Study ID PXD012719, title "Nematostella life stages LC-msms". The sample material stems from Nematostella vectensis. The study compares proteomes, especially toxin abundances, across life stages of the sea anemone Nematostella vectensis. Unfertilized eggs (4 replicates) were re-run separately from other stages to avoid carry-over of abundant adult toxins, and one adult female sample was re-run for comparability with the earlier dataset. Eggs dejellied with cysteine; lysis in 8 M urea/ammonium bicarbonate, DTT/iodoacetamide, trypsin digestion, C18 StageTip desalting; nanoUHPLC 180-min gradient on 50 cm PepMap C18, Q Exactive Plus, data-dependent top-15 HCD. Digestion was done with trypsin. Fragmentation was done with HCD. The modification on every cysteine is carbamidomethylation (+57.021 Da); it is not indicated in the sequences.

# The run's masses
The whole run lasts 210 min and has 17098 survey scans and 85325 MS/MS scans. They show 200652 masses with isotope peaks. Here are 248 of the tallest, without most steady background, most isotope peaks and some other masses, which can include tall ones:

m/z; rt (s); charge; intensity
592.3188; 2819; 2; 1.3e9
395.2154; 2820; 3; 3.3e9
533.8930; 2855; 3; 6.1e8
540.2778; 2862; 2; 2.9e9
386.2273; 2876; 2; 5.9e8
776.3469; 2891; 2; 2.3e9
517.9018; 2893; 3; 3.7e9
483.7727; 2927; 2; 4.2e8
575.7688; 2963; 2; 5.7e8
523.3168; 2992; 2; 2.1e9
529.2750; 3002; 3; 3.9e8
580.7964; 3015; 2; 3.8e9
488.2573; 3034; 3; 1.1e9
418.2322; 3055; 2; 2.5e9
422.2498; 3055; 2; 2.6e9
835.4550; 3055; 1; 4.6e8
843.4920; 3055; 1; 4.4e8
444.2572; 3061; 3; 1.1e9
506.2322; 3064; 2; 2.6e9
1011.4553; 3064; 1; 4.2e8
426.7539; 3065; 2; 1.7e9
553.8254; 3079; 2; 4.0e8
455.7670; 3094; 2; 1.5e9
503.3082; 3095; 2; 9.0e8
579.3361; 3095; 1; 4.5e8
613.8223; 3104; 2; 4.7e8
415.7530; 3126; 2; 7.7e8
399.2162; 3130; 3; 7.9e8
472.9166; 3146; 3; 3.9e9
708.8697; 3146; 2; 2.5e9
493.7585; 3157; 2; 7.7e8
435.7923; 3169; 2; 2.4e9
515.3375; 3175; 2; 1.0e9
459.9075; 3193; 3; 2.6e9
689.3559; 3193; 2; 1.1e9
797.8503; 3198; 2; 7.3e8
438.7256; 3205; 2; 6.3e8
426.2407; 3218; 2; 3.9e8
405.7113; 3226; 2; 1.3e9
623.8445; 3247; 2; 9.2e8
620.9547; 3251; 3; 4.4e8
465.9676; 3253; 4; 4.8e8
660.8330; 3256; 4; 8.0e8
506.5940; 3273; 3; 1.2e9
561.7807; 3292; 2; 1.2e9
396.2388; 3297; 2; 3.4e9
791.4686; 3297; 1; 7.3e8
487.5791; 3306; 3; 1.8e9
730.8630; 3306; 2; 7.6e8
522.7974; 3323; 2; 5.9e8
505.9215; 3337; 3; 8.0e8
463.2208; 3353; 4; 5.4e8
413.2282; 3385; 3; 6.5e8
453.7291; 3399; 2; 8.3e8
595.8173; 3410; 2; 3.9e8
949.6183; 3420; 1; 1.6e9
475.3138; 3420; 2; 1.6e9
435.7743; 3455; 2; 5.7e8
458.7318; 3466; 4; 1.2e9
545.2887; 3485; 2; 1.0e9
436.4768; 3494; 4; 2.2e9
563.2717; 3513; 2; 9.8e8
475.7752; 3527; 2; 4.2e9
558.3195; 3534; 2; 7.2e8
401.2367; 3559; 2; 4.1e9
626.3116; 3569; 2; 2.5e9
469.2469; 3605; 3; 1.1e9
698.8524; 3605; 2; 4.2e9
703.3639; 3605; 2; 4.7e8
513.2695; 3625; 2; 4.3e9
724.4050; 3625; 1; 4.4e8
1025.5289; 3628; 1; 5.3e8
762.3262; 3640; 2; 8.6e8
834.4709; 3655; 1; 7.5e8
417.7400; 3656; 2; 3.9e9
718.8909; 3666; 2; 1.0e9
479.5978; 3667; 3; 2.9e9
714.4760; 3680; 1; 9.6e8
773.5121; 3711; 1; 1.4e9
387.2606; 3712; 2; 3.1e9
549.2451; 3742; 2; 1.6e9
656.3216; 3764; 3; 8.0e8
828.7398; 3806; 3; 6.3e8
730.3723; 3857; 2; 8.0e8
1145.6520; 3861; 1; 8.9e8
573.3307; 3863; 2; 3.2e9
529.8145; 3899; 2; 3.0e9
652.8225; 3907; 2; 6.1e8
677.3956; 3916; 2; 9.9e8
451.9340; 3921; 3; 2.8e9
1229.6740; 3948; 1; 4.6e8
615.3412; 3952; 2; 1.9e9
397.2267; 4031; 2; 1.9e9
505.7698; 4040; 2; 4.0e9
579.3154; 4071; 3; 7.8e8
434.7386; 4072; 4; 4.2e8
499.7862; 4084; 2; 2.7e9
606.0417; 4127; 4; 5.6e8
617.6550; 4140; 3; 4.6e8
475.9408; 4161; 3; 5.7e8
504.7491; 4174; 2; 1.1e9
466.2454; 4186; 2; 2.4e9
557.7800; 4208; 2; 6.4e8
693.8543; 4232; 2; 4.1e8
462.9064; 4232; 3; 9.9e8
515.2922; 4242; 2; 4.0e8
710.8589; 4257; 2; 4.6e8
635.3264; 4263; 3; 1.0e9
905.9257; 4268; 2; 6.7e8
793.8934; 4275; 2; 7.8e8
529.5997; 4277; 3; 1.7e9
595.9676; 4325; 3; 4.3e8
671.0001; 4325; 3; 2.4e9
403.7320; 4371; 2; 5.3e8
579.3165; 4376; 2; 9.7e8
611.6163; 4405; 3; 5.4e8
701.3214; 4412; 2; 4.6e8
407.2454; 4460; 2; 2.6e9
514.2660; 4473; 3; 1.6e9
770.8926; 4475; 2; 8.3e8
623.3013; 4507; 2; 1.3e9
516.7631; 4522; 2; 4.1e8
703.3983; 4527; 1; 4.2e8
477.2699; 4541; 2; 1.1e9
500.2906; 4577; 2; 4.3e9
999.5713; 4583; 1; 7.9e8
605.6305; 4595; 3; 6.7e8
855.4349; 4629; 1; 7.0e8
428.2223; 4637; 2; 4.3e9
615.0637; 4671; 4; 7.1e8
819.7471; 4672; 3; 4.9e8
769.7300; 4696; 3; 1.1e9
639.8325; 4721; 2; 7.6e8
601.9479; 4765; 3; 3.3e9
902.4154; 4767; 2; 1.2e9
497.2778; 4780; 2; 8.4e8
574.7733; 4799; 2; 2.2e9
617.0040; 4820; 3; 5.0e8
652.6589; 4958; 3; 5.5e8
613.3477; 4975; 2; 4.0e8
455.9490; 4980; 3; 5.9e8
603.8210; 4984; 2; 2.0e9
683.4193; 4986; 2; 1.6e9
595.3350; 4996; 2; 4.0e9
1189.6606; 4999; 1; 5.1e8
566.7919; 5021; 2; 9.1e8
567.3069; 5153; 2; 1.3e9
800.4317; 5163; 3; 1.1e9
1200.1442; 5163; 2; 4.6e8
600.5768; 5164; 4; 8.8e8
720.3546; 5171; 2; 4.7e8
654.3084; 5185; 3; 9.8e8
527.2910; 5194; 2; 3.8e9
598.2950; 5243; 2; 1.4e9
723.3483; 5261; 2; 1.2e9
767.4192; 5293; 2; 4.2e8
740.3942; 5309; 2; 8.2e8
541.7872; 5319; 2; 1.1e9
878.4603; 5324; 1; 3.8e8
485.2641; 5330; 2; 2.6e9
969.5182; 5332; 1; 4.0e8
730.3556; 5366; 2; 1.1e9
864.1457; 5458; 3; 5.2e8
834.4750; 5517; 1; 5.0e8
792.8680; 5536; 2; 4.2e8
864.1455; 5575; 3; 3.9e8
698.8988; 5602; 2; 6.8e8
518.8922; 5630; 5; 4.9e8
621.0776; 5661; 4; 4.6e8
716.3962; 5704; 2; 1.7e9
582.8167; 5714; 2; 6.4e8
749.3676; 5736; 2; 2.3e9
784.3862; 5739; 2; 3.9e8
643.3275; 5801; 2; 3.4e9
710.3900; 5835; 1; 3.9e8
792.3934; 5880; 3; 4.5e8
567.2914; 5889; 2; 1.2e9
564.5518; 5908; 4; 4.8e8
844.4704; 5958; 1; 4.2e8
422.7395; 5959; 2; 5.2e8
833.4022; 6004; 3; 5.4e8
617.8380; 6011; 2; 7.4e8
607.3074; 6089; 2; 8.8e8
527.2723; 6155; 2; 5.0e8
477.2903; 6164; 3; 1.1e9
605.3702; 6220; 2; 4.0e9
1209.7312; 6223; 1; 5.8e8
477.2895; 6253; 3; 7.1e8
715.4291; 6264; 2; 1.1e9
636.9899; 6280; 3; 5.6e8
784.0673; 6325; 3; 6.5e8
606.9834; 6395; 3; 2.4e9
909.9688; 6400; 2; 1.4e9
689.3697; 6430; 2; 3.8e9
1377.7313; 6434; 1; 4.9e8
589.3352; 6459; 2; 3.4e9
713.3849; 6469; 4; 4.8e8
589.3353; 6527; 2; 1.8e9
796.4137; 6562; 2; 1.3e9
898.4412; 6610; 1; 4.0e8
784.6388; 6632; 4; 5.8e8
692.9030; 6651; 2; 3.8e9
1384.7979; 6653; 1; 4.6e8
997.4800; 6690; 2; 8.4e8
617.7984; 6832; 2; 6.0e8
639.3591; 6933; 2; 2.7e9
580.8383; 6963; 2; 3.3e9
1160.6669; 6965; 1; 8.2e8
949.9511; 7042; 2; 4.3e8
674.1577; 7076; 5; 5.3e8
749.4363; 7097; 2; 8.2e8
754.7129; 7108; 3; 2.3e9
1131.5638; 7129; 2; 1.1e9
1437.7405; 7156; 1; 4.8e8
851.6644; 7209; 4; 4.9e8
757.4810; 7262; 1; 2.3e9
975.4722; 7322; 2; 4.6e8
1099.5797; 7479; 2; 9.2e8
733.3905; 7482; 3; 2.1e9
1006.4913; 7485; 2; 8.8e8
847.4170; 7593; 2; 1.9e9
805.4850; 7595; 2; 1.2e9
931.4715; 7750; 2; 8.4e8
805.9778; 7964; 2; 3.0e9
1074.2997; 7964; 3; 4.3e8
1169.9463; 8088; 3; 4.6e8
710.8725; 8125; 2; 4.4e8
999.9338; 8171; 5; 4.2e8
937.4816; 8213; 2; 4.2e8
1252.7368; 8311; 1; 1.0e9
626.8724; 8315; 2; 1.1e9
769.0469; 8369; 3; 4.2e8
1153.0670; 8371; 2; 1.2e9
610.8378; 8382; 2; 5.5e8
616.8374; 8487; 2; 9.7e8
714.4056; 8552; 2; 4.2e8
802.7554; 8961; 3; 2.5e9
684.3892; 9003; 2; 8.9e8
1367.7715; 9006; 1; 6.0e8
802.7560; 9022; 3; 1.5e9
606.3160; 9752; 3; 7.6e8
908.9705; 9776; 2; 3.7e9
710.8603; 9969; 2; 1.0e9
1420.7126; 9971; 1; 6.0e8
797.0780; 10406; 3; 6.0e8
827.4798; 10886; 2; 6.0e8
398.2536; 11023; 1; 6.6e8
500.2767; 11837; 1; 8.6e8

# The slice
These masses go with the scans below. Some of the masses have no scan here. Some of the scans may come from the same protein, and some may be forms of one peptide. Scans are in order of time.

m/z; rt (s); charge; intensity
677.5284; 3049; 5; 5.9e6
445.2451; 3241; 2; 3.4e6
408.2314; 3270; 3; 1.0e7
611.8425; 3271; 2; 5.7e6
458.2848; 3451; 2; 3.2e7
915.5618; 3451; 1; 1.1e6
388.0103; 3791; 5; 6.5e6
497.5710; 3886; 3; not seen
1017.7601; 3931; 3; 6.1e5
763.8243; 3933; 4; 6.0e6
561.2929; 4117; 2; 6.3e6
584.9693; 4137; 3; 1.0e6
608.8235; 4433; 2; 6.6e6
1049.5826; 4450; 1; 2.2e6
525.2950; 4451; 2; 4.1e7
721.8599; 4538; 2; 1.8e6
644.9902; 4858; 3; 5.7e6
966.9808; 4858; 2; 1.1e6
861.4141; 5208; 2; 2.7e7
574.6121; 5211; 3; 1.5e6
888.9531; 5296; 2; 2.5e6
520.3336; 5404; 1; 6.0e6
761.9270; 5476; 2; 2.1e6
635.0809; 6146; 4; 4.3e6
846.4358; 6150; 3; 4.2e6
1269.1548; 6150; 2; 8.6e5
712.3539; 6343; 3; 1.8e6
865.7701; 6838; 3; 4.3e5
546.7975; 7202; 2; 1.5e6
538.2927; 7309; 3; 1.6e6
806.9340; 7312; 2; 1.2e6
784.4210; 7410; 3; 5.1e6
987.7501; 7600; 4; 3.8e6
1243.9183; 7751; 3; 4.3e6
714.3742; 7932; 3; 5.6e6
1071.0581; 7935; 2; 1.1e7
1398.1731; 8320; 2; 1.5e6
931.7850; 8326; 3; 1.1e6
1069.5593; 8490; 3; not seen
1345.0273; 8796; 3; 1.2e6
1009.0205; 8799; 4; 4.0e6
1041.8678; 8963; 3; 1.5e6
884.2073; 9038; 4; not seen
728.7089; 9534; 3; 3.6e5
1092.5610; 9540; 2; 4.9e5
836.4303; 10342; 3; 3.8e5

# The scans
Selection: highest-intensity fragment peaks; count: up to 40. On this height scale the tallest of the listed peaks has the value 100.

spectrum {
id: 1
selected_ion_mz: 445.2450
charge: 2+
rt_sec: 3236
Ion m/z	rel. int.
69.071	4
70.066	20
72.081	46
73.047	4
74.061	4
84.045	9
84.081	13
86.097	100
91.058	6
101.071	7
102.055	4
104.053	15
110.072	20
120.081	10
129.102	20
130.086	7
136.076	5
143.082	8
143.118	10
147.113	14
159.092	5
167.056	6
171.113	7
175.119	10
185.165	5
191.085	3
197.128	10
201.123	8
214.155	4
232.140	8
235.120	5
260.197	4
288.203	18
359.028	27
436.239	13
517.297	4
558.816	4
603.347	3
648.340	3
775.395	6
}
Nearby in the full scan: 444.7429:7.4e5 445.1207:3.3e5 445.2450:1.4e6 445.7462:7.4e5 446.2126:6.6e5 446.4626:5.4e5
Sequences that fit:
1. QLMELQK: 0.60
2. IGDTVDIR via the M+1 peak: 0.20
Another sequence also explains some of the peaks.
Assignments for the first candidate: E-18 immonium = 84.045 | K-17 immonium = 84.081 | L/I immonium = 86.097 | a1 = 101.071 | E immonium = 102.055 | M immonium = 104.053 | y1-18 = 129.102 | y1-17 = 130.086 | y1 = 147.113 | a2 = 214.155 | parent-18^2 = 436.239 | y4 = 517.297 | y5 = 648.340

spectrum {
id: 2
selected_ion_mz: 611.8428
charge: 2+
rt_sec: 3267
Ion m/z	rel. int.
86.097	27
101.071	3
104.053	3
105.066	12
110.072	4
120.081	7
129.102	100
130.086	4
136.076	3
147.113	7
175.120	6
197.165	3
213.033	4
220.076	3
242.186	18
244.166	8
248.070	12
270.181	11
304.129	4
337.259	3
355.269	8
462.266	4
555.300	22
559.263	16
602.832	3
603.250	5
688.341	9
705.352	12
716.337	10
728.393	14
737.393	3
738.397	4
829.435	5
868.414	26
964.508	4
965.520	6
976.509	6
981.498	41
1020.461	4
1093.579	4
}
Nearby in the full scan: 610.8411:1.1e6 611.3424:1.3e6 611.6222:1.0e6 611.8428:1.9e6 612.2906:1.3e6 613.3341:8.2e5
Sequences that fit:
1. IKLYNESLSR: 0.99
Assignments: L/I immonium = 86.097 | Y immonium = 136.076 | y1 = 175.120 | b2 = 242.186 | b3-18 = 337.259 | b3 = 355.269 | y4 = 462.266 | y9^2 = 555.300 | parent-18^2 = 602.832 | y6 = 705.352 | y7 = 868.414 | y8 = 981.498

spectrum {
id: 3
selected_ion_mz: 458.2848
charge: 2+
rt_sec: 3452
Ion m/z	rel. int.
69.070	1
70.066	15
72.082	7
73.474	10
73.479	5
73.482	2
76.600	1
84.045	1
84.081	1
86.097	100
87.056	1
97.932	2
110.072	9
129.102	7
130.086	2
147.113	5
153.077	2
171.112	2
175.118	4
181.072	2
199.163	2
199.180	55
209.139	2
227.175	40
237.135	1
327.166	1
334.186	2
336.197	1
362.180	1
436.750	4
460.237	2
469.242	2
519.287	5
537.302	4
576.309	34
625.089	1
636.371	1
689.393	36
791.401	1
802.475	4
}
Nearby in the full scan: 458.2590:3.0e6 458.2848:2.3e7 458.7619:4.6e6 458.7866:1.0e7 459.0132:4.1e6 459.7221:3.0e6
Sequences that fit:
1. ILIGSGVTR: 0.99
Assignments: V immonium = 72.082 | L/I immonium = 86.097 | IG internal = 171.112 | y1 = 175.118 | a2 = 199.180 | b2 = 227.175 | y7-18^2 = 336.197 | y5 = 519.287 | y6 = 576.309 | y7 = 689.393 | y8 = 802.475

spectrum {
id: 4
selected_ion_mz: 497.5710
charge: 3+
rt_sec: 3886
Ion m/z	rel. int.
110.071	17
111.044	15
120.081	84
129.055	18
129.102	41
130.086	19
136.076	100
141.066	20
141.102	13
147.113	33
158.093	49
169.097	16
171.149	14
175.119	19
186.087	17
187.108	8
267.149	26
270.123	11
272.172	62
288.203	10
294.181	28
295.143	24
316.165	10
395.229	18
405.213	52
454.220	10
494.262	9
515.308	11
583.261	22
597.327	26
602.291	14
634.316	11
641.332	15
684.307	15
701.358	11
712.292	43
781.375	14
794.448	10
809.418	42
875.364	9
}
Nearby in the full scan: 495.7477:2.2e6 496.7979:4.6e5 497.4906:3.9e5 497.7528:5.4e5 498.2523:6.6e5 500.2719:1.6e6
Sequences that fit:
1. EWREEYTTTFK via the M+1 peak: 0.90
Assignments: F immonium = 120.081 | y1-18 = 129.102 | y1-17 = 130.086 | Y immonium = 136.076 | y1 = 147.113 | y2 = 294.181 | y3 = 395.229 | b3-18 = 454.220 | b4-18 = 583.261 | y5 = 597.327 | b5-18 = 712.292 | b6-18 = 875.364

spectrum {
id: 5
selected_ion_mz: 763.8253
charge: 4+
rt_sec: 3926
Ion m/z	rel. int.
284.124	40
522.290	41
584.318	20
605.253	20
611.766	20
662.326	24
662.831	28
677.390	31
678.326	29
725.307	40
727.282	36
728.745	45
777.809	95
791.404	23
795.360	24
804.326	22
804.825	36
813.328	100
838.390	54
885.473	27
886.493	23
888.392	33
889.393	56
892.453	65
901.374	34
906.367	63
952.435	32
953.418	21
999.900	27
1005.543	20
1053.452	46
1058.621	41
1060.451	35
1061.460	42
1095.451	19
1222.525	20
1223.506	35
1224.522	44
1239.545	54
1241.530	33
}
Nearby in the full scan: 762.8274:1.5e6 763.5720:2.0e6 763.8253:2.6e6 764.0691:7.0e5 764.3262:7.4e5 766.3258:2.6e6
Sequences that fit:
1. VNQHMDINTGEWATDENGHSMCSTSTK via the M+2 peak: 0.90
Assignments: y11^2 = 605.253 | b11-17^2 = 611.766 | b6 = 725.307 | y13^2 = 727.282 | y14^2 = 777.809 | y15-18^2 = 804.326 | y15-17^2 = 804.825 | y15^2 = 813.328 | b7 = 838.390 | y8 = 901.374 | y16^2 = 906.367 | b8 = 952.435 | y10 = 1095.451 | b11-17 = 1222.525 | b11 = 1239.545

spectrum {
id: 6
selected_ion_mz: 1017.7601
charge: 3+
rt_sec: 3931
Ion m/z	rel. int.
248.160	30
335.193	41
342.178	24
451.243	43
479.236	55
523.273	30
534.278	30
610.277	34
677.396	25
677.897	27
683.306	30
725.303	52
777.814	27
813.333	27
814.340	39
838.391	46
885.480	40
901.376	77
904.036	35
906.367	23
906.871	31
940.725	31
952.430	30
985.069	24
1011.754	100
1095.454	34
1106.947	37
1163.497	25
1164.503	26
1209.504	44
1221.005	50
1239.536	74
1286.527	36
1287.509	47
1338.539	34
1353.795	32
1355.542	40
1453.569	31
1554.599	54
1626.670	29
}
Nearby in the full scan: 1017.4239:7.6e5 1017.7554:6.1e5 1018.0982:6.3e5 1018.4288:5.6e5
Sequences that fit:
1. VNQHMDINTGEWATDENGHSMCSTSTK via the M+1 peak: 0.99
Assignments: y2 = 248.160 | y3 = 335.193 | b3 = 342.178 | a4 = 451.243 | b4 = 479.236 | y5 = 523.273 | b5 = 610.277 | y6 = 683.306 | b6 = 725.303 | y14^2 = 777.814 | y15^2 = 813.333 | y7 = 814.340 | b7 = 838.391 | y8 = 901.376 | y16^2 = 906.367 | y16^2 13C = 906.871 | b8 = 952.430 | parent-17^3 = 1011.754 | y10 = 1095.454 | y20^2 = 1106.947 | y21^2 = 1163.497 | y11 = 1209.504 | y22^2 = 1221.005 | b11 = 1239.536 | y23^2 = 1286.527 | y12 = 1338.539 | y13 = 1453.569 | y14 = 1554.599

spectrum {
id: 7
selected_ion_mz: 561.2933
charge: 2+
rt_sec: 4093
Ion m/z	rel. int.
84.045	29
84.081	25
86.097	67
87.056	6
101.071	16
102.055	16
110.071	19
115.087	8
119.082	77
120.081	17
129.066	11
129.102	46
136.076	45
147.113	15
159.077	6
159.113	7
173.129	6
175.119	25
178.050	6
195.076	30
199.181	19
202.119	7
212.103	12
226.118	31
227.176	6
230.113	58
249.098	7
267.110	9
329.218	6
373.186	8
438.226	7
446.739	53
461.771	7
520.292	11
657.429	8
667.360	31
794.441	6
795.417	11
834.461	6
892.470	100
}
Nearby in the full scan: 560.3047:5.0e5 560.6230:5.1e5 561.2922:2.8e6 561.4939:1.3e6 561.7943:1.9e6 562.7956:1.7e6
Sequences that fit:
1. TQPQFITMR: 0.99
Assignments: Q-17 immonium = 84.045 | L/I immonium = 86.097 | Q immonium = 101.071 | F immonium = 120.081 | y1 = 175.119 | a2 = 202.119 | b2-18 = 212.103 | QP internal = 226.118 | b2 = 230.113 | PQF internal = 373.186 | y7-17^2 = 438.226 | y7^2 = 446.739 | y4 = 520.292 | y5 = 667.360 | y6 = 795.417 | y7 = 892.470

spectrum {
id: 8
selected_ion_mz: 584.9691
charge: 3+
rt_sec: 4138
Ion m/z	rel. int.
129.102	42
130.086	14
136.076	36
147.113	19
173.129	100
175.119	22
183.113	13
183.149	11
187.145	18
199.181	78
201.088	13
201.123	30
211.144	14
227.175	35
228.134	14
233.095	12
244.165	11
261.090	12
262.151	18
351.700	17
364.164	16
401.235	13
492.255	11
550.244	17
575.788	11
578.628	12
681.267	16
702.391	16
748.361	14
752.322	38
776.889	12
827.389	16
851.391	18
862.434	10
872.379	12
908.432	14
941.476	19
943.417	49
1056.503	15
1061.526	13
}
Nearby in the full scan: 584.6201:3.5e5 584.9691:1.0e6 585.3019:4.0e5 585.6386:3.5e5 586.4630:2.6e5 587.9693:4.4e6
Sequences that fit:
1. SLPKHEPLVAMWCGK: 0.99
Assignments: y1-18 = 129.102 | y1-17 = 130.086 | y1 = 147.113 | a2 = 173.129 | b2-18 = 183.113 | b2 = 201.123 | y3 = 364.164 | PKHE internal = 492.255 | y4 = 550.244 | PKHEPL internal = 702.391 | y6 = 752.322 | y13^2 = 776.889 | y7 = 851.391 | y9 = 1061.526

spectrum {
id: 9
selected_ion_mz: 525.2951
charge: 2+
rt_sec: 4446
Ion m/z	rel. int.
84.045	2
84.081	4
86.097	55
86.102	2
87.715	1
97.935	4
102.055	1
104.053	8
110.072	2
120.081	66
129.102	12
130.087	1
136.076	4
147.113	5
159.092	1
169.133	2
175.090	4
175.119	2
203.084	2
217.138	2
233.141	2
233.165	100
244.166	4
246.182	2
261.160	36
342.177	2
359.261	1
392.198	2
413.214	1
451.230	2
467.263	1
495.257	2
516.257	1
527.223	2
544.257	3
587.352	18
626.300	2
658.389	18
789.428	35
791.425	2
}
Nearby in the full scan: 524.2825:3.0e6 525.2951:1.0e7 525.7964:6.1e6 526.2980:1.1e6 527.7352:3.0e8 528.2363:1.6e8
Sequences that fit:
1. FIMAGGNLVK: 0.99
Assignments: K-17 immonium = 84.081 | L/I immonium = 86.097 | M immonium = 104.053 | F immonium = 120.081 | y1-18 = 129.102 | y1-17 = 130.087 | y1 = 147.113 | MA-28 internal = 175.090 | MA internal = 203.084 | a2 = 233.165 | y2 = 246.182 | b2 = 261.160 | GGNL internal = 342.177 | y3 = 359.261 | b3 = 392.198 | y6 = 587.352 | y7 = 658.389 | y8 = 789.428

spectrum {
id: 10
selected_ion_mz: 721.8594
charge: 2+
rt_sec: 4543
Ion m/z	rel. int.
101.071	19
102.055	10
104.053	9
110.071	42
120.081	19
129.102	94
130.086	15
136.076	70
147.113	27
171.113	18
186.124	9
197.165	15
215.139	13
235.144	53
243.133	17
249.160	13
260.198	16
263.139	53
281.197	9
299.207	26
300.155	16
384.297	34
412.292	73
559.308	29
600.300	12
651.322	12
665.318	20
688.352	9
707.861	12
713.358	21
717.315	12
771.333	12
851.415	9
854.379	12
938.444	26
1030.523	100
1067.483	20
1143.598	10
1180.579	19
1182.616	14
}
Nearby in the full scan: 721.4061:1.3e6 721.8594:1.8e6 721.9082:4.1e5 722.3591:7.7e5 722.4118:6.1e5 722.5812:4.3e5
Sequences that fit:
1. VYIESYEPDVTK: 0.99
Assignments: E immonium = 102.055 | y1-18 = 129.102 | y1-17 = 130.086 | Y immonium = 136.076 | y1 = 147.113 | a2 = 235.144 | b2 = 263.139 | y5 = 559.308 | y6 = 688.352 | y7 = 851.415 | y8 = 938.444 | y9 = 1067.483 | y10 = 1180.579

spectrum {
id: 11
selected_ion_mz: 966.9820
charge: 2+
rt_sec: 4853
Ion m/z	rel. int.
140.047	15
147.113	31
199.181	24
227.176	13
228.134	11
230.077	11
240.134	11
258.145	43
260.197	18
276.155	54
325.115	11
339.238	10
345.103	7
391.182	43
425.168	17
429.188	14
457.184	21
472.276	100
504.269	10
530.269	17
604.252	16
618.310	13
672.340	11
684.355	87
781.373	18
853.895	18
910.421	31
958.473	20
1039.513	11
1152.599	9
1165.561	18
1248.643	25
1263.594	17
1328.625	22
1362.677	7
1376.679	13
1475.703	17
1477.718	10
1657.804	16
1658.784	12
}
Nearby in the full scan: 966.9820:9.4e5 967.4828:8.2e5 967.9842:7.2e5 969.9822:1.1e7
Sequences that fit:
1. ILNDDNPLKEYNIDEK: 0.99
Assignments: y1 = 147.113 | a2 = 199.181 | b2 = 227.176 | LN internal = 228.134 | ND internal = 230.077 | y2-18 = 258.145 | y2 = 276.155 | PLK internal = 339.238 | NDD internal = 345.103 | y3 = 391.182 | y4 = 504.269 | y5 = 618.310 | y6 = 781.373 | y14^2 = 853.895 | y7 = 910.421 | parent-17^2 = 958.473 | b10 = 1152.599 | y10 = 1248.643 | y11 = 1362.677 | y12 = 1477.718 | b14 = 1657.804

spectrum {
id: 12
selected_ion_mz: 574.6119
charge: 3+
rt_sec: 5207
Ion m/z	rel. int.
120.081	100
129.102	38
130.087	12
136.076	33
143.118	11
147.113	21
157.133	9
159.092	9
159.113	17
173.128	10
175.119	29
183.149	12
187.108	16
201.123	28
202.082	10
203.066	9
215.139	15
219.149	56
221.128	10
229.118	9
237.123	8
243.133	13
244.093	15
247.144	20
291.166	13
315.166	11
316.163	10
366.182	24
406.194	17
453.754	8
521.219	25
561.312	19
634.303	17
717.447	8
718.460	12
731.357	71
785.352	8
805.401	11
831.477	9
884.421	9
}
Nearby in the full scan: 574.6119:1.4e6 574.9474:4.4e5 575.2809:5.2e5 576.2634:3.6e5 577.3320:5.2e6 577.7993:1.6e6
Sequences that fit:
1. FVSVSDLNEPIDDGSK: 0.90
Assignments: F immonium = 120.081 | y1-18 = 129.102 | y1-17 = 130.087 | y1 = 147.113 | VS-28 internal = 159.113 | VS internal = 187.108 | DL-28 internal = 201.123 | SD internal = 203.066 | a2 = 219.149 | DL internal = 229.118 | NE internal = 244.093 | b2 = 247.144 | y3 = 291.166 | b3-18 = 316.163 | y7^2 = 366.182 | y4 = 406.194 | y5 = 521.219 | y6 = 634.303 | y7 = 731.357

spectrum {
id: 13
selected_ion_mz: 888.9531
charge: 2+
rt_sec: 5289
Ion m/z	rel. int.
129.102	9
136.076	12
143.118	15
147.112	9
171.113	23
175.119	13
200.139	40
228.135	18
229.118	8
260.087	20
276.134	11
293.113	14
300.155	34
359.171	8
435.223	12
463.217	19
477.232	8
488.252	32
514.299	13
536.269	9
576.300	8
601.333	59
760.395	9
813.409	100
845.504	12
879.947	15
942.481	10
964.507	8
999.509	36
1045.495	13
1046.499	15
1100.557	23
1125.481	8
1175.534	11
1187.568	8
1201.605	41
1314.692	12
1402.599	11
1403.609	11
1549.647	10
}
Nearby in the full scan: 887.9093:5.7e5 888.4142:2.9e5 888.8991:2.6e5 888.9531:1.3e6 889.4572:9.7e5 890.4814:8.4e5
Sequences that fit: unknown

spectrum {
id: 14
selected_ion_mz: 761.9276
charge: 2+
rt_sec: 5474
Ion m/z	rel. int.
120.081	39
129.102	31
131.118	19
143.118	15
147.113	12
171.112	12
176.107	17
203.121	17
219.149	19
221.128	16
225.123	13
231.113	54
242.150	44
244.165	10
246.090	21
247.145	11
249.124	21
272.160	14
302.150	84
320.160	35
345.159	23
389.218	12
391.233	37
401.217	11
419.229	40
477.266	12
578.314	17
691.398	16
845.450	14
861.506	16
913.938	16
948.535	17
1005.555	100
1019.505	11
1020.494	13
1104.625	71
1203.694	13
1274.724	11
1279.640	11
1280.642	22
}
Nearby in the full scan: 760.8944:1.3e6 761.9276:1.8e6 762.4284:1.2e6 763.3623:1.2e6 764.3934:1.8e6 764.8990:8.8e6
Sequences that fit:
1. FTAVVGSGLLTGSSVK: 0.99
Assignments: F immonium = 120.081 | y1-18 = 129.102 | AV-28 internal = 143.118 | y1 = 147.113 | AV internal = 171.112 | a2 = 221.128 | b2-18 = 231.113 | b2 = 249.124 | TAV internal = 272.160 | b3-18 = 302.150 | b3 = 320.160 | a4 = 391.233 | b4-18 = 401.217 | b4 = 419.229 | y5 = 477.266 | y6 = 578.314 | y7 = 691.398 | y9 = 861.506 | y10 = 948.535 | y11 = 1005.555 | y12 = 1104.625 | y13 = 1203.694 | y14 = 1274.724

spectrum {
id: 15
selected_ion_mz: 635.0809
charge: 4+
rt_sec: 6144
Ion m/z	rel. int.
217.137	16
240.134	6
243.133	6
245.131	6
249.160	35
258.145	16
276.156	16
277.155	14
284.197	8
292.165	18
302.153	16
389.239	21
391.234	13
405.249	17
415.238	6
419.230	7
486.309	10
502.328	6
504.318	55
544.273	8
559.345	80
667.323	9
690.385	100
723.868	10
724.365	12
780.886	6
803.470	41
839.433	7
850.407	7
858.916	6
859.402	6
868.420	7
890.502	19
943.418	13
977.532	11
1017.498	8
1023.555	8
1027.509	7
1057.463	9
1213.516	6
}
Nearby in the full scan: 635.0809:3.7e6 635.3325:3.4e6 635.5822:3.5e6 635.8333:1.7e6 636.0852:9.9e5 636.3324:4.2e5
Sequences that fit:
1. IYKVPCDEKEALNSSLMGLLEK: 0.99
Assignments: LM-28 internal = 217.137 | LE internal = 243.133 | LM internal = 245.131 | a2 = 249.160 | y2-18 = 258.145 | y2 = 276.156 | b2 = 277.155 | GLL internal = 284.197 | YK internal = 292.165 | LMG internal = 302.153 | y3 = 389.239 | YKV internal = 391.234 | b3 = 405.249 | LMGL internal = 415.238 | b4-18 = 486.309 | y4 = 502.328 | b4 = 504.318 | y5 = 559.345 | b11^2 = 667.323 | y6 = 690.385 | b12^2 = 723.868 | b12^2 13C = 724.365 | b13^2 = 780.886 | y7 = 803.470 | b15-18^2 = 858.916 | b7-17 = 859.402 | y8 = 890.502 | y9 = 977.532 | y18^2 = 1017.498

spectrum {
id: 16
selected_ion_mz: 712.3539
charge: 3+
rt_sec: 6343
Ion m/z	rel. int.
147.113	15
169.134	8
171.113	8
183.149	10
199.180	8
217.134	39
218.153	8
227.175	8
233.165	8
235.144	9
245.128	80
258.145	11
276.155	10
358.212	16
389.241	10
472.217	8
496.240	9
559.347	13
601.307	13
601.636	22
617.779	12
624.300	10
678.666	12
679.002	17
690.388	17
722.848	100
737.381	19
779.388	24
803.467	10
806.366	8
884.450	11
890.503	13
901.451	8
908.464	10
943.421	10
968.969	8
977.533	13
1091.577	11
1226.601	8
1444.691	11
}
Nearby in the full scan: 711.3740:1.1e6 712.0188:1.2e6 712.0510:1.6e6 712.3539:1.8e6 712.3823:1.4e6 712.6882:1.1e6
Sequences that fit:
1. VPCDEKEALNSSLMGLLEK via the M+2 peak: 0.85
Assignments: y1 = 147.113 | a2 = 169.134 | y2-18 = 258.145 | y2 = 276.155 | y3 = 389.241 | y5 = 559.347 | y18^3 = 678.666 | y18^3 13C = 679.002 | y6 = 690.388 | y7 = 803.467 | y8 = 890.503 | y17^2 = 968.969 | y9 = 977.533 | y10 = 1091.577

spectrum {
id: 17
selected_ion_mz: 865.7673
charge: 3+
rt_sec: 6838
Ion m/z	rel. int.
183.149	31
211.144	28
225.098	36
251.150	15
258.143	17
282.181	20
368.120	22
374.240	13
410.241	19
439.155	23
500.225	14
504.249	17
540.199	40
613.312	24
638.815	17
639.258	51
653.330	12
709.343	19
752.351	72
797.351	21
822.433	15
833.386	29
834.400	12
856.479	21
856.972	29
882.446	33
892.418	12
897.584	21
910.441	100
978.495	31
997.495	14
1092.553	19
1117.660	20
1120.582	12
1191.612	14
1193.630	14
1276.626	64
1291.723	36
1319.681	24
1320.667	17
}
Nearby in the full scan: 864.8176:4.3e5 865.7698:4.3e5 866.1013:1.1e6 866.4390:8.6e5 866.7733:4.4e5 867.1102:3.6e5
Sequences that fit:
1. QREYYGIPIAQPSNPVEVMFEK: 0.90
Assignments: y2-18 = 258.143 | PIA internal = 282.181 | PIAQ internal = 410.241 | b8^2 = 504.249 | y11^2 = 638.815 | y5 = 653.330 | b6 = 797.351 | a7 = 882.446 | b7-18 = 892.418 | b7 = 910.441 | y8 = 978.495 | y9 = 1092.553 | b9 = 1120.582 | b10 = 1191.612 | y11 = 1276.626 | b11 = 1319.681

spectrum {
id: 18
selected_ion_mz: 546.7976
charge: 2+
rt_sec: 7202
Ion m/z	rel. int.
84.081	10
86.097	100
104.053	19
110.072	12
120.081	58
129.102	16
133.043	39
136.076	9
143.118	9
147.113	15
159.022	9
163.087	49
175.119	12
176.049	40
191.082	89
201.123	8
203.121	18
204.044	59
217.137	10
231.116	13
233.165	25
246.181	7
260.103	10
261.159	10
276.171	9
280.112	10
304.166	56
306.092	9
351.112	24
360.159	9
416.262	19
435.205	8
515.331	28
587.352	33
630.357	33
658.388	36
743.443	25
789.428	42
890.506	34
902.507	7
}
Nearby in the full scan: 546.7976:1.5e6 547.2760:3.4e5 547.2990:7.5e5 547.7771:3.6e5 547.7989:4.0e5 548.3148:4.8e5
Compared with scan 9, the neutral mass is about 43.00 Da heavier. The peaks in common include scan 9's y1, y2, y6, y7 and y8. Shifted by that mass: that scan's b2 to 304.166, b3 to 435.205.
Sequences that fit:
1. (+43.01)-FIMAGGNLVK: 0.90
Assignments: K-17 immonium = 84.081 | L/I immonium = 86.097 | M immonium = 104.053 | F immonium = 120.081 | y1-18 = 129.102 | y1 = 147.113 | a1 = 163.087 | b1 = 191.082 | y2 = 246.181 | a2 = 276.171 | b2 = 304.166 | b3 = 435.205 | y6 = 587.352 | y7 = 658.388 | y8 = 789.428 | y9 = 902.507

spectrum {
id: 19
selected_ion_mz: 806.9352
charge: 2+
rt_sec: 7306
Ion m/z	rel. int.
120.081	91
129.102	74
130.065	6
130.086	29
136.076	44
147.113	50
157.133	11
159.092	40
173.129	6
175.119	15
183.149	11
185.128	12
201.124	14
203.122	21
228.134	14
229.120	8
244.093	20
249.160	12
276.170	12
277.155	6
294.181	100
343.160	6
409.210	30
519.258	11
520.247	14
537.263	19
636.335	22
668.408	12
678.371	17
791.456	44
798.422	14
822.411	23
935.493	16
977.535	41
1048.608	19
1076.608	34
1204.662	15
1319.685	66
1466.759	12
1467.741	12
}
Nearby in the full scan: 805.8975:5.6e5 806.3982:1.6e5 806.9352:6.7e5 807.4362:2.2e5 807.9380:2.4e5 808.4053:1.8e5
Sequences that fit:
1. FRNFLLWVQDFK: 0.99
Assignments: F immonium = 120.081 | y1-18 = 129.102 | y1-17 = 130.086 | y1 = 147.113 | W immonium = 159.092 | VQ internal = 228.134 | QD internal = 244.093 | y2-18 = 276.170 | y2-17 = 277.155 | y2 = 294.181 | VQD internal = 343.160 | y3 = 409.210 | y4-18 = 519.258 | y4 = 537.263 | y5 = 636.335 | b5 = 678.371 | b6 = 791.456 | parent-17^2 = 798.422 | y6 = 822.411 | y7 = 935.493 | b7 = 977.535 | a8 = 1048.608 | b8 = 1076.608 | b9 = 1204.662 | b10 = 1319.685 | b11 = 1466.759

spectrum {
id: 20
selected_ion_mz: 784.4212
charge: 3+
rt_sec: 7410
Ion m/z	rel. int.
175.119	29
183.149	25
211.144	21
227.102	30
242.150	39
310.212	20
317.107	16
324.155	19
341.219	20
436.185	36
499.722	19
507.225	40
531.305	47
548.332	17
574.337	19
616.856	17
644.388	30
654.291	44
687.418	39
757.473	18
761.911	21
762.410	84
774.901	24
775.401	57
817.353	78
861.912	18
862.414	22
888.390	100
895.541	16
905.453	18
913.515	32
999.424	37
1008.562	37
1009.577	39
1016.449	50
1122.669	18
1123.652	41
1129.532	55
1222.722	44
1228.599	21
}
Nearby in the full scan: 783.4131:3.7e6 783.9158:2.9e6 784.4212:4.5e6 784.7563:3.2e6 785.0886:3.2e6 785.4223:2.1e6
Sequences that fit:
1. LKQLGFPEPLVIQAYFACEK: 0.99
Assignments: PL-28 internal = 183.149 | PL internal = 211.144 | PE internal = 227.102 | QL internal = 242.150 | PLV internal = 310.212 | PEP internal = 324.155 | VIQ internal = 341.219 | y3 = 436.185 | y8-18^2 = 499.722 | y4 = 507.225 | y5 = 654.291 | b6 = 687.418 | y6 = 817.353 | y7 = 888.390 | b8 = 913.515 | y8-17 = 999.424 | y8 = 1016.449 | b10 = 1123.652 | y9 = 1129.532 | b11 = 1222.722 | y10 = 1228.599

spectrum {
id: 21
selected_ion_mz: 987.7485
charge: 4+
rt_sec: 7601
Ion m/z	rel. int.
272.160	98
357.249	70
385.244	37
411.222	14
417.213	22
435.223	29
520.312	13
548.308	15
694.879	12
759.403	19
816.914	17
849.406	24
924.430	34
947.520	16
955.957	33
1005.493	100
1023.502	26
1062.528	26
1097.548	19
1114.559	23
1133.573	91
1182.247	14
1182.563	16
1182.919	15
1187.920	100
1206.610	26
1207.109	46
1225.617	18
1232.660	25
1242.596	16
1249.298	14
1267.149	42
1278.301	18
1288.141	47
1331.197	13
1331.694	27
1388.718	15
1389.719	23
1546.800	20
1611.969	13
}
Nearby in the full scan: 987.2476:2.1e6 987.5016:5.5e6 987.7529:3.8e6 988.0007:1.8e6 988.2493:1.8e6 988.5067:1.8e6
Sequences that fit:
1. LSAIYGGTYMLDKPIEAIVYDDEGVVKGVTSQGETAR via the M+2 peak: 0.99
Assignments: b3 = 272.160 | a4 = 357.249 | b4 = 385.244 | PIEA internal = 411.222 | SAIY internal = 435.223 | a5 = 520.312 | b5 = 548.308 | y14^2 = 694.879 | y15^2 = 759.403 | y16^2 = 816.914 | y8 = 849.406 | y18^2 = 955.957 | y10 = 1005.493 | y21^2 = 1097.548 | y31^3 = 1114.559 | y33^3 = 1187.920 | y34^3 = 1225.617 | y12 = 1232.660 | y35^3 = 1249.298 | y24^2 = 1267.149 | y36^3 = 1278.301 | y25^2 = 1331.197 | y25^2 13C = 1331.694 | y26^2 = 1388.718

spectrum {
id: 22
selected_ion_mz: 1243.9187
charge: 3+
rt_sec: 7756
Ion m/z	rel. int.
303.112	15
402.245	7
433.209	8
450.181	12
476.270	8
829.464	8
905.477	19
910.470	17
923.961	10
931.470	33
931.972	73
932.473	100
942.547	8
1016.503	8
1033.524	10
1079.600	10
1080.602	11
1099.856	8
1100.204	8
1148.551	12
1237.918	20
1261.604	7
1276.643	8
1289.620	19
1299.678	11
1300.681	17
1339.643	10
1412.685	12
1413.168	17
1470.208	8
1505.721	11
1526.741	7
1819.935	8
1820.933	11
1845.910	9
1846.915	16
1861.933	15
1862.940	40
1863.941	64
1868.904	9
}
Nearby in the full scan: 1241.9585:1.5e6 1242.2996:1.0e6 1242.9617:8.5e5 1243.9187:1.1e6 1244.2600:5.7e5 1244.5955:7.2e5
Sequences that fit:
1. FGLDAN(+0.98)TADFVGHAMALEINDSYKDQPFGQTVEK: 0.50
2. FGLDANTADFVGHAMALEINDSYKDQPFGQTVEK via the M+1 peak: 0.40
The 1 Da shift has two readings: isotope or deamidation.
Assignments for the first candidate: b4 = 433.209 | y4 = 476.270 | y8 = 905.477 | y9-17 = 1016.503 | y9 = 1033.524 | y10 = 1148.551 | parent-18^3 = 1237.918 | y11 = 1276.643 | y23^2 = 1289.620 | y25^2 = 1412.685 | b26^2 = 1413.168 | y26^2 = 1470.208 | y27^2 = 1505.721 | y13 = 1526.741 | y16 = 1868.904

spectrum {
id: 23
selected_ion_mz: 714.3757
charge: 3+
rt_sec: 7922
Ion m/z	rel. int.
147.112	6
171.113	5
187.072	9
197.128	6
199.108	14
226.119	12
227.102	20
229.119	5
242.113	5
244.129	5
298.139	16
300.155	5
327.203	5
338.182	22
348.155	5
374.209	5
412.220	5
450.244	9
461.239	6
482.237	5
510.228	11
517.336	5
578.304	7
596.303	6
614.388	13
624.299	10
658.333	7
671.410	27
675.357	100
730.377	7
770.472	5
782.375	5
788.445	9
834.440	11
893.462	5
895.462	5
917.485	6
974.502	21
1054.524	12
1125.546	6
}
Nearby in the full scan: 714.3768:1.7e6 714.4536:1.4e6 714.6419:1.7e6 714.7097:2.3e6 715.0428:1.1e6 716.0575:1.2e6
Sequences that fit:
1. SPYLYPLYGLGEIPQGFAR: 0.99
Assignments: GL internal = 171.113 | GE internal = 187.072 | PQ internal = 226.119 | LGE internal = 300.155 | y6^2 = 338.182 | b3 = 348.155 | PYL internal = 374.209 | y4 = 450.244 | b4 = 461.239 | y5 = 578.304 | b5 = 624.299 | y6-17 = 658.333 | y6 = 675.357 | y7 = 788.445 | b7 = 834.440 | y8 = 917.485 | y9 = 974.502 | b9 = 1054.524

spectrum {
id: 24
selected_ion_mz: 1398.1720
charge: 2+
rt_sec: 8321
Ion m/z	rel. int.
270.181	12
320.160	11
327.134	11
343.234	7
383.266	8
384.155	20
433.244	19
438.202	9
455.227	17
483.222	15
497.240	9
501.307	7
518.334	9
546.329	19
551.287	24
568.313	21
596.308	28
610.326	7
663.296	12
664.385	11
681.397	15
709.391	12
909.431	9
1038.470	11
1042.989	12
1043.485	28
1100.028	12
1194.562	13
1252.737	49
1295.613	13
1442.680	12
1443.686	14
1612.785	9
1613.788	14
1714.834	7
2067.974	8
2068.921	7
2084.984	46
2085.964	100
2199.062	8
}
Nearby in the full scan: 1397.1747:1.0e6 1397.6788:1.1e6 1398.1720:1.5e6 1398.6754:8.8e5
Sequences that fit:
1. YYGVLLPCN(+0.98)TGLFTGVEFVCCPVK via the M+1 peak: 0.85
Assignments: GVL internal = 270.181 | YGV internal = 320.160 | b2 = 327.134 | y3 = 343.234 | GVLL internal = 383.266 | b3 = 384.155 | YGVL internal = 433.244 | a4 = 455.227 | b4 = 483.222 | a5 = 568.313 | b5 = 596.308 | y5 = 663.296 | a6 = 681.397 | b6 = 709.391 | y7 = 909.431 | y8 = 1038.470 | y18^2 = 1043.485 | y10 = 1194.562 | y11 = 1295.613 | y12 = 1442.680 | y12 13C = 1443.686 | y14 = 1612.785 | y14 13C = 1613.788 | y18-17 = 2068.921

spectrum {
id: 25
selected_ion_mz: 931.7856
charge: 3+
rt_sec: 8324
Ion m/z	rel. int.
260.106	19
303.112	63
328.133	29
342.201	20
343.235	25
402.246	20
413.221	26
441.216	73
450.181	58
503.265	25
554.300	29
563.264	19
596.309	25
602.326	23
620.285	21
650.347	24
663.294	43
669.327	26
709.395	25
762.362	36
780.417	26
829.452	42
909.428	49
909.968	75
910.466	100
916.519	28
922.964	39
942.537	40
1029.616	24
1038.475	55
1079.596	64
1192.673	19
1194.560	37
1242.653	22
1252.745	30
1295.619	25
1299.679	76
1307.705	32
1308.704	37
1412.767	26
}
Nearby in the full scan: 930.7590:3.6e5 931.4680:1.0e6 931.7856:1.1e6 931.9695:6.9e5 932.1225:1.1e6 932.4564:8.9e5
Sequences that fit:
1. YYGVLLPCNTGLFTGVEFVCCPVK: 0.90
Assignments: y3 = 343.235 | y4 = 503.265 | b5 = 596.309 | y5 = 663.294 | b6 = 709.395 | y6 = 762.362 | y7 = 909.428 | y8 = 1038.475 | y10 = 1194.560 | y11 = 1295.619

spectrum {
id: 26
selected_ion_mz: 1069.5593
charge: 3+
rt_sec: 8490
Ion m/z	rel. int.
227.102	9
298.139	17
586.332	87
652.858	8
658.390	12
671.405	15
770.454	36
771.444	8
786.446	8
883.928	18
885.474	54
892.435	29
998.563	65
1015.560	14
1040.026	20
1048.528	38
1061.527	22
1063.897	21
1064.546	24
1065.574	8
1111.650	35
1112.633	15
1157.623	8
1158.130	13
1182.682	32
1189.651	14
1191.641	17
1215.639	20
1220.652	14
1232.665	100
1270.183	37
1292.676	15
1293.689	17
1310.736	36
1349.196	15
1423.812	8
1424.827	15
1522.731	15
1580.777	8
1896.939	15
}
Sequences that fit:
1. KPVSVFQQTNYTENFIQAILDAIPAKDR: 0.90
Assignments: y5 = 586.332 | b6 = 658.390 | y7 = 770.454 | b7 = 786.446 | b15-17^2 = 883.928 | y8 = 885.474 | b15^2 = 892.435 | y9 = 998.563 | b9 = 1015.560 | b18-17^2 = 1040.026 | b18^2 = 1048.528 | parent-17^3 = 1063.897 | y10 = 1111.650 | y11 = 1182.682 | b11 = 1292.676 | b11 13C = 1293.689 | y12 = 1310.736 | y13 = 1423.812 | b13 = 1522.731 | b16 = 1896.939

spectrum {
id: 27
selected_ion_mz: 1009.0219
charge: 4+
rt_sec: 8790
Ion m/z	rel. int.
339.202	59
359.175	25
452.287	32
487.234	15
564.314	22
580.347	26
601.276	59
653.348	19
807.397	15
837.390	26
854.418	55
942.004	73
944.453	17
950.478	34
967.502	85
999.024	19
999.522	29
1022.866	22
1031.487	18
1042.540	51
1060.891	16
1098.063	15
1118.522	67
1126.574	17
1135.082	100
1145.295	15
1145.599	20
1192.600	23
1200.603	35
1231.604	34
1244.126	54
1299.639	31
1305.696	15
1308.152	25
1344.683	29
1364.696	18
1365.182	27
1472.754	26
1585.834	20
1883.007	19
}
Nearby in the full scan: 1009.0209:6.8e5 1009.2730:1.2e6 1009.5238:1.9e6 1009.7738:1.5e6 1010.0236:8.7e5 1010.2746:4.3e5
Sequences that fit:
1. MVQQNPGVLPQLLQSMGQSNPSLLQLISSHQDEFIR: 0.99
Assignments: LPQ internal = 339.202 | b3 = 359.175 | LPQL internal = 452.287 | b4 = 487.234 | y4 = 564.314 | PQLLQ internal = 580.347 | b5 = 601.276 | y6 = 807.397 | b8-17 = 837.390 | b8 = 854.418 | y16^2 = 942.004 | y7 = 944.453 | b9-17 = 950.478 | b9 = 967.502 | y17^2 = 999.024 | y17^2 13C = 999.522 | y27^3 = 1022.866 | y8 = 1031.487 | y18^2 = 1042.540 | y19-17^2 = 1098.063 | y9 = 1118.522 | y20-17^2 = 1126.574 | y20^2 = 1135.082 | b11 = 1192.600 | y21^2 = 1200.603 | y10 = 1231.604 | y22^2 = 1244.126 | y23-17^2 = 1299.639 | b12 = 1305.696 | y23^2 = 1308.152 | y11 = 1344.683 | y24^2 = 1364.696 | y12 = 1472.754 | y13 = 1585.834 | y16 = 1883.007

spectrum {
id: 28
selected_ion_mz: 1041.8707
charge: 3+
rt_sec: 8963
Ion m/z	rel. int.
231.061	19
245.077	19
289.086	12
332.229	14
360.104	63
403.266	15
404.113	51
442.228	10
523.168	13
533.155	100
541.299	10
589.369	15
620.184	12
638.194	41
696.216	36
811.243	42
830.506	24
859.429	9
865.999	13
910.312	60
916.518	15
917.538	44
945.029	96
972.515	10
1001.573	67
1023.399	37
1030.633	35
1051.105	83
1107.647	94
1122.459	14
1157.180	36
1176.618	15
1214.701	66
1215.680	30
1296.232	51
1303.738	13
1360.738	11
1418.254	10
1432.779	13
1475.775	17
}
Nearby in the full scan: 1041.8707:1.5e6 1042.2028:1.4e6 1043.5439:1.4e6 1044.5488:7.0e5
Sequences that fit:
1. (+42.01)-MDDEYDVIVLGTGLKECILSGALSVAGKK: 0.99
Assignments: DD internal = 231.061 | DE internal = 245.077 | b2 = 289.086 | y3 = 332.229 | DDE internal = 360.104 | y4 = 403.266 | b3 = 404.113 | DDEY internal = 523.168 | b4 = 533.155 | y6 = 589.369 | b5 = 696.216 | b6 = 811.243 | y9 = 830.506 | y17^2 = 865.999 | b7 = 910.312 | y18^2 = 916.518 | y10 = 917.538 | y19^2 = 945.029 | y20^2 = 1001.573 | b8 = 1023.399 | y11 = 1030.633 | y21^2 = 1051.105 | y22^2 = 1107.647 | b9 = 1122.459 | y23^2 = 1157.180 | y24^2 = 1214.701 | y25^2 = 1296.232 | y13 = 1303.738 | y26^2 = 1360.738 | y27^2 = 1418.254 | y14 = 1432.779 | y28^2 = 1475.775

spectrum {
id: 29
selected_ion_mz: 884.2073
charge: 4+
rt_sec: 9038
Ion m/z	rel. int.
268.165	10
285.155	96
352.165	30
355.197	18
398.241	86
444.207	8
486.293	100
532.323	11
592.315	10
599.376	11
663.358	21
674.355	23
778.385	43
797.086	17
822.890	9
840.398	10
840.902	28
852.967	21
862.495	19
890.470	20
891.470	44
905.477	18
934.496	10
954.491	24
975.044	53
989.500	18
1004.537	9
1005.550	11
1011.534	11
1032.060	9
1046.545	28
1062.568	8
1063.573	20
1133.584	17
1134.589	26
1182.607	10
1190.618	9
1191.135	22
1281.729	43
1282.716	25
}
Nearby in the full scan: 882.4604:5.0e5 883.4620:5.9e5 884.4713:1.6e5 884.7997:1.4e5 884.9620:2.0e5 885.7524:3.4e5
Sequences that fit:
1. GFFIASVMTTVETSNPEAELKPGLNLLGPIMEK: 0.60
Assignments: b3 = 352.165 | y6 = 674.355 | b9 = 954.491 | y18^2 = 975.044 | y19^2 = 1032.060 | y22^2 = 1190.618 | y12 = 1281.729

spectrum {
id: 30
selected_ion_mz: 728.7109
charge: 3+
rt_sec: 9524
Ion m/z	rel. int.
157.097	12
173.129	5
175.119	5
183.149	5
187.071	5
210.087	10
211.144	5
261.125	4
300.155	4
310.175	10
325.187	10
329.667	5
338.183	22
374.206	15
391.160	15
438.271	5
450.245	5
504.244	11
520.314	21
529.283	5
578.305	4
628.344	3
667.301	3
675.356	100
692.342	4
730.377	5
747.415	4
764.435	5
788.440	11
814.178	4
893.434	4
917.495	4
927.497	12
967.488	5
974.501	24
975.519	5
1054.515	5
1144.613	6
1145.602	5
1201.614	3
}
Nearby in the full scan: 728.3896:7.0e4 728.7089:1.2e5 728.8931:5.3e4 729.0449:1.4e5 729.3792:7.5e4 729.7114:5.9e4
Relative to scan 23, the neutral mass is about 43.01 Da heavier. Recurring here: that scan's y4, y5, y6, y6^2, y7, y8 and y9. Moved by the same mass: scan 23's b3 to 391.160, b4 to 504.244, b5 to 667.301.
Sequences that fit:
1. (+43.01)-SPYLYPLYGLGEIPQGFAR: 0.90
Assignments: y1 = 175.119 | PL-28 internal = 183.149 | GE internal = 187.071 | b2-18 = 210.087 | PL internal = 211.144 | PY internal = 261.125 | LGE internal = 300.155 | y6-17^2 = 329.667 | y6^2 = 338.183 | PYL internal = 374.206 | b3 = 391.160 | y4 = 450.245 | b4 = 504.244 | y5 = 578.305 | b5 = 667.301 | y6 = 675.356 | y7 = 788.440 | y8 = 917.495 | y9 = 974.501 | y11 = 1144.613

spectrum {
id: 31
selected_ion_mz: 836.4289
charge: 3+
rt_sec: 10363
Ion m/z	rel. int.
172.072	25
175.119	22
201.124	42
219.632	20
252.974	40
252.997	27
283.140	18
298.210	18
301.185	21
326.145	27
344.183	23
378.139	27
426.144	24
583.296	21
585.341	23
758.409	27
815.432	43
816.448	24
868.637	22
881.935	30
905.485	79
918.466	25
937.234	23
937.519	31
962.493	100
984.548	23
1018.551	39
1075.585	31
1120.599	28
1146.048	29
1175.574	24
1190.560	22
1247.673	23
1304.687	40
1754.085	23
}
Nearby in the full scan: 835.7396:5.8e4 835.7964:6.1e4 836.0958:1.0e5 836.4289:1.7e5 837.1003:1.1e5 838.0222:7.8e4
Sequences that fit: unidentified

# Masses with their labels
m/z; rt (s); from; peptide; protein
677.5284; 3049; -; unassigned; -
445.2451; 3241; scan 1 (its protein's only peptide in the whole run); QLMELQK (uncertain); E2 ubiquitin-conjugating enzyme (A7S8Q9), if the peptide is right (rests on one peptide)
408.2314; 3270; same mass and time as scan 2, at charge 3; IKLYNESLSR; Rab GDP dissociation inhibitor (A7RW44)
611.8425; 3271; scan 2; IKLYNESLSR; Rab GDP dissociation inhibitor (A7RW44)
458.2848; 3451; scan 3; ILIGSGVTR; Rab GDP dissociation inhibitor (A7RW44)
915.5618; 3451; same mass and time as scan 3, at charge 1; ILIGSGVTR; Rab GDP dissociation inhibitor (A7RW44)
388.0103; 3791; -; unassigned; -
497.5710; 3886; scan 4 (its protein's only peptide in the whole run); EWREEYTTTFK via the M+1 peak; E2 ubiquitin-conjugating enzyme (A7S8Q9) (rests on one peptide)
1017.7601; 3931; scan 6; VNQHMDINTGEWATDENGHSMCSTSTK via the M+1 peak; Uncharacterized protein (A7RTM2)
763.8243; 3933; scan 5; VNQHMDINTGEWATDENGHSMCSTSTK via the M+2 peak; Uncharacterized protein (A7RTM2)
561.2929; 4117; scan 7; TQPQFITMR; UV excision repair protein RAD23 (A7SRL4)
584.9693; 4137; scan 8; SLPKHEPLVAMWCGK; Uncharacterized protein (A7RTM2)
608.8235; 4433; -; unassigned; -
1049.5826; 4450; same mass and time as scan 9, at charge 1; FIMAGGNLVK; Rab GDP dissociation inhibitor (A7RW44)
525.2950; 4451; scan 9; FIMAGGNLVK; Rab GDP dissociation inhibitor (A7RW44)
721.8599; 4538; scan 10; VYIESYEPDVTK; phosphoglucomutase (alpha-D-glucose-1,6-bisphosphate-dependent) (A7SDH5)
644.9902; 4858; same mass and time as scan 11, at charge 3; ILNDDNPLKEYNIDEK; UV excision repair protein RAD23 (A7SRL4)
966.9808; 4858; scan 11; ILNDDNPLKEYNIDEK; UV excision repair protein RAD23 (A7SRL4)
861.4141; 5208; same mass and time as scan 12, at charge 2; FVSVSDLNEPIDDGSK; Rab GDP dissociation inhibitor (A7RW44)
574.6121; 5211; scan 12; FVSVSDLNEPIDDGSK; Rab GDP dissociation inhibitor (A7RW44)
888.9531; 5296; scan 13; unassigned; -
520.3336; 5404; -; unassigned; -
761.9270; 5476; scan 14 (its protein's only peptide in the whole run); FTAVVGSGLLTGSSVK; DUF1772-domain-containing protein (A7SRF8) (rests on one peptide)
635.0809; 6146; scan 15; IYKVPCDEKEALNSSLMGLLEK; Rab GDP dissociation inhibitor (A7RW44)
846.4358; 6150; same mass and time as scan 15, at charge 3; IYKVPCDEKEALNSSLMGLLEK; Rab GDP dissociation inhibitor (A7RW44)
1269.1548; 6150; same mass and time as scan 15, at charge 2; IYKVPCDEKEALNSSLMGLLEK; Rab GDP dissociation inhibitor (A7RW44)
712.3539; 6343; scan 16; VPCDEKEALNSSLMGLLEK via the M+2 peak; Rab GDP dissociation inhibitor (A7RW44)
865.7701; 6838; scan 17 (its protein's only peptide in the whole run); QREYYGIPIAQPSNPVEVMFEK; Glutathione S-transferase kappa (A7SFL2) (rests on one peptide)
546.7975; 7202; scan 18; (+43.01)-FIMAGGNLVK; Rab GDP dissociation inhibitor (A7RW44)
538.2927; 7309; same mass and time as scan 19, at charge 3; FRNFLLWVQDFK; Rab GDP dissociation inhibitor (A7RW44)
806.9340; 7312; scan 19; FRNFLLWVQDFK; Rab GDP dissociation inhibitor (A7RW44)
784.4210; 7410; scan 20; LKQLGFPEPLVIQAYFACEK; UV excision repair protein RAD23 (A7SRL4)
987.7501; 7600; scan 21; LSAIYGGTYMLDKPIEAIVYDDEGVVKGVTSQGETAR via the M+2 peak; Rab GDP dissociation inhibitor (A7RW44)
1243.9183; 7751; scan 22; FGLDAN(+0.98)TADFVGHAMALEINDSYKDQPFGQTVEK (uncertain); Rab GDP dissociation inhibitor (A7RW44)
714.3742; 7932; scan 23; SPYLYPLYGLGEIPQGFAR; Rab GDP dissociation inhibitor (A7RW44)
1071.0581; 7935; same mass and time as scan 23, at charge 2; SPYLYPLYGLGEIPQGFAR; Rab GDP dissociation inhibitor (A7RW44)
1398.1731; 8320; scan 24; YYGVLLPCN(+0.98)TGLFTGVEFVCCPVK via the M+1 peak; Uncharacterized protein (A7RTM2)
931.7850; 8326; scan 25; YYGVLLPCNTGLFTGVEFVCCPVK; Uncharacterized protein (A7RTM2)
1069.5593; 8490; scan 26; KPVSVFQQTNYTENFIQAILDAIPAKDR; phosphoglucomutase (alpha-D-glucose-1,6-bisphosphate-dependent) (A7SDH5)
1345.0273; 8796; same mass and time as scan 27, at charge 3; MVQQNPGVLPQLLQSMGQSNPSLLQLISSHQDEFIR; UV excision repair protein RAD23 (A7SRL4)
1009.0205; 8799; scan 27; MVQQNPGVLPQLLQSMGQSNPSLLQLISSHQDEFIR; UV excision repair protein RAD23 (A7SRL4)
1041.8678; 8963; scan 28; (+42.01)-MDDEYDVIVLGTGLKECILSGALSVAGKK; Rab GDP dissociation inhibitor (A7RW44)
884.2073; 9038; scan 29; GFFIASVMTTVETSNPEAELKPGLNLLGPIMEK (uncertain); Rab GDP dissociation inhibitor (A7RW44), if the peptide is right
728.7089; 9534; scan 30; (+43.01)-SPYLYPLYGLGEIPQGFAR; Rab GDP dissociation inhibitor (A7RW44)
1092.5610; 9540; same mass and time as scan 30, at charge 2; (+43.01)-SPYLYPLYGLGEIPQGFAR; Rab GDP dissociation inhibitor (A7RW44)
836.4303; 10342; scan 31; unassigned; -

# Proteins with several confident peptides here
- Scans 2, 3, 9, 12, 15, 16, 18, 19, 21, 22, 23, 28 and 30: 11 peptides of Rab GDP dissociation inhibitor (NEMVEDRAFT_v1g163393, A7RW44). These scans cover residues 1-29, 83-101, 119-140, 143-154, 178-221, 225-280 and 384-399 of its 446 residues. Scan 29 may belong here too.
- Scans 5, 6, 8, 24 and 25: 3 peptides of Uncharacterized protein (NEMVEDRAFT_v1g181774, A7RTM2). These scans cover residues 26-67 and 166-189 of its 576 residues.
- Scans 7, 11, 20 and 27: 4 peptides of UV excision repair protein RAD23 (NEMVEDRAFT_v1g246958, A7SRL4). These scans cover residues 52-67, 235-243, 245-280 and 328-347 of its 364 residues.
- Scans 10 and 26: 2 peptides of phosphoglucomutase (alpha-D-glucose-1,6-bisphosphate-dependent) (NEMVEDRAFT_v1g235307, A7SDH5). These scans cover residues 24-51 and 520-531 of its 566 residues.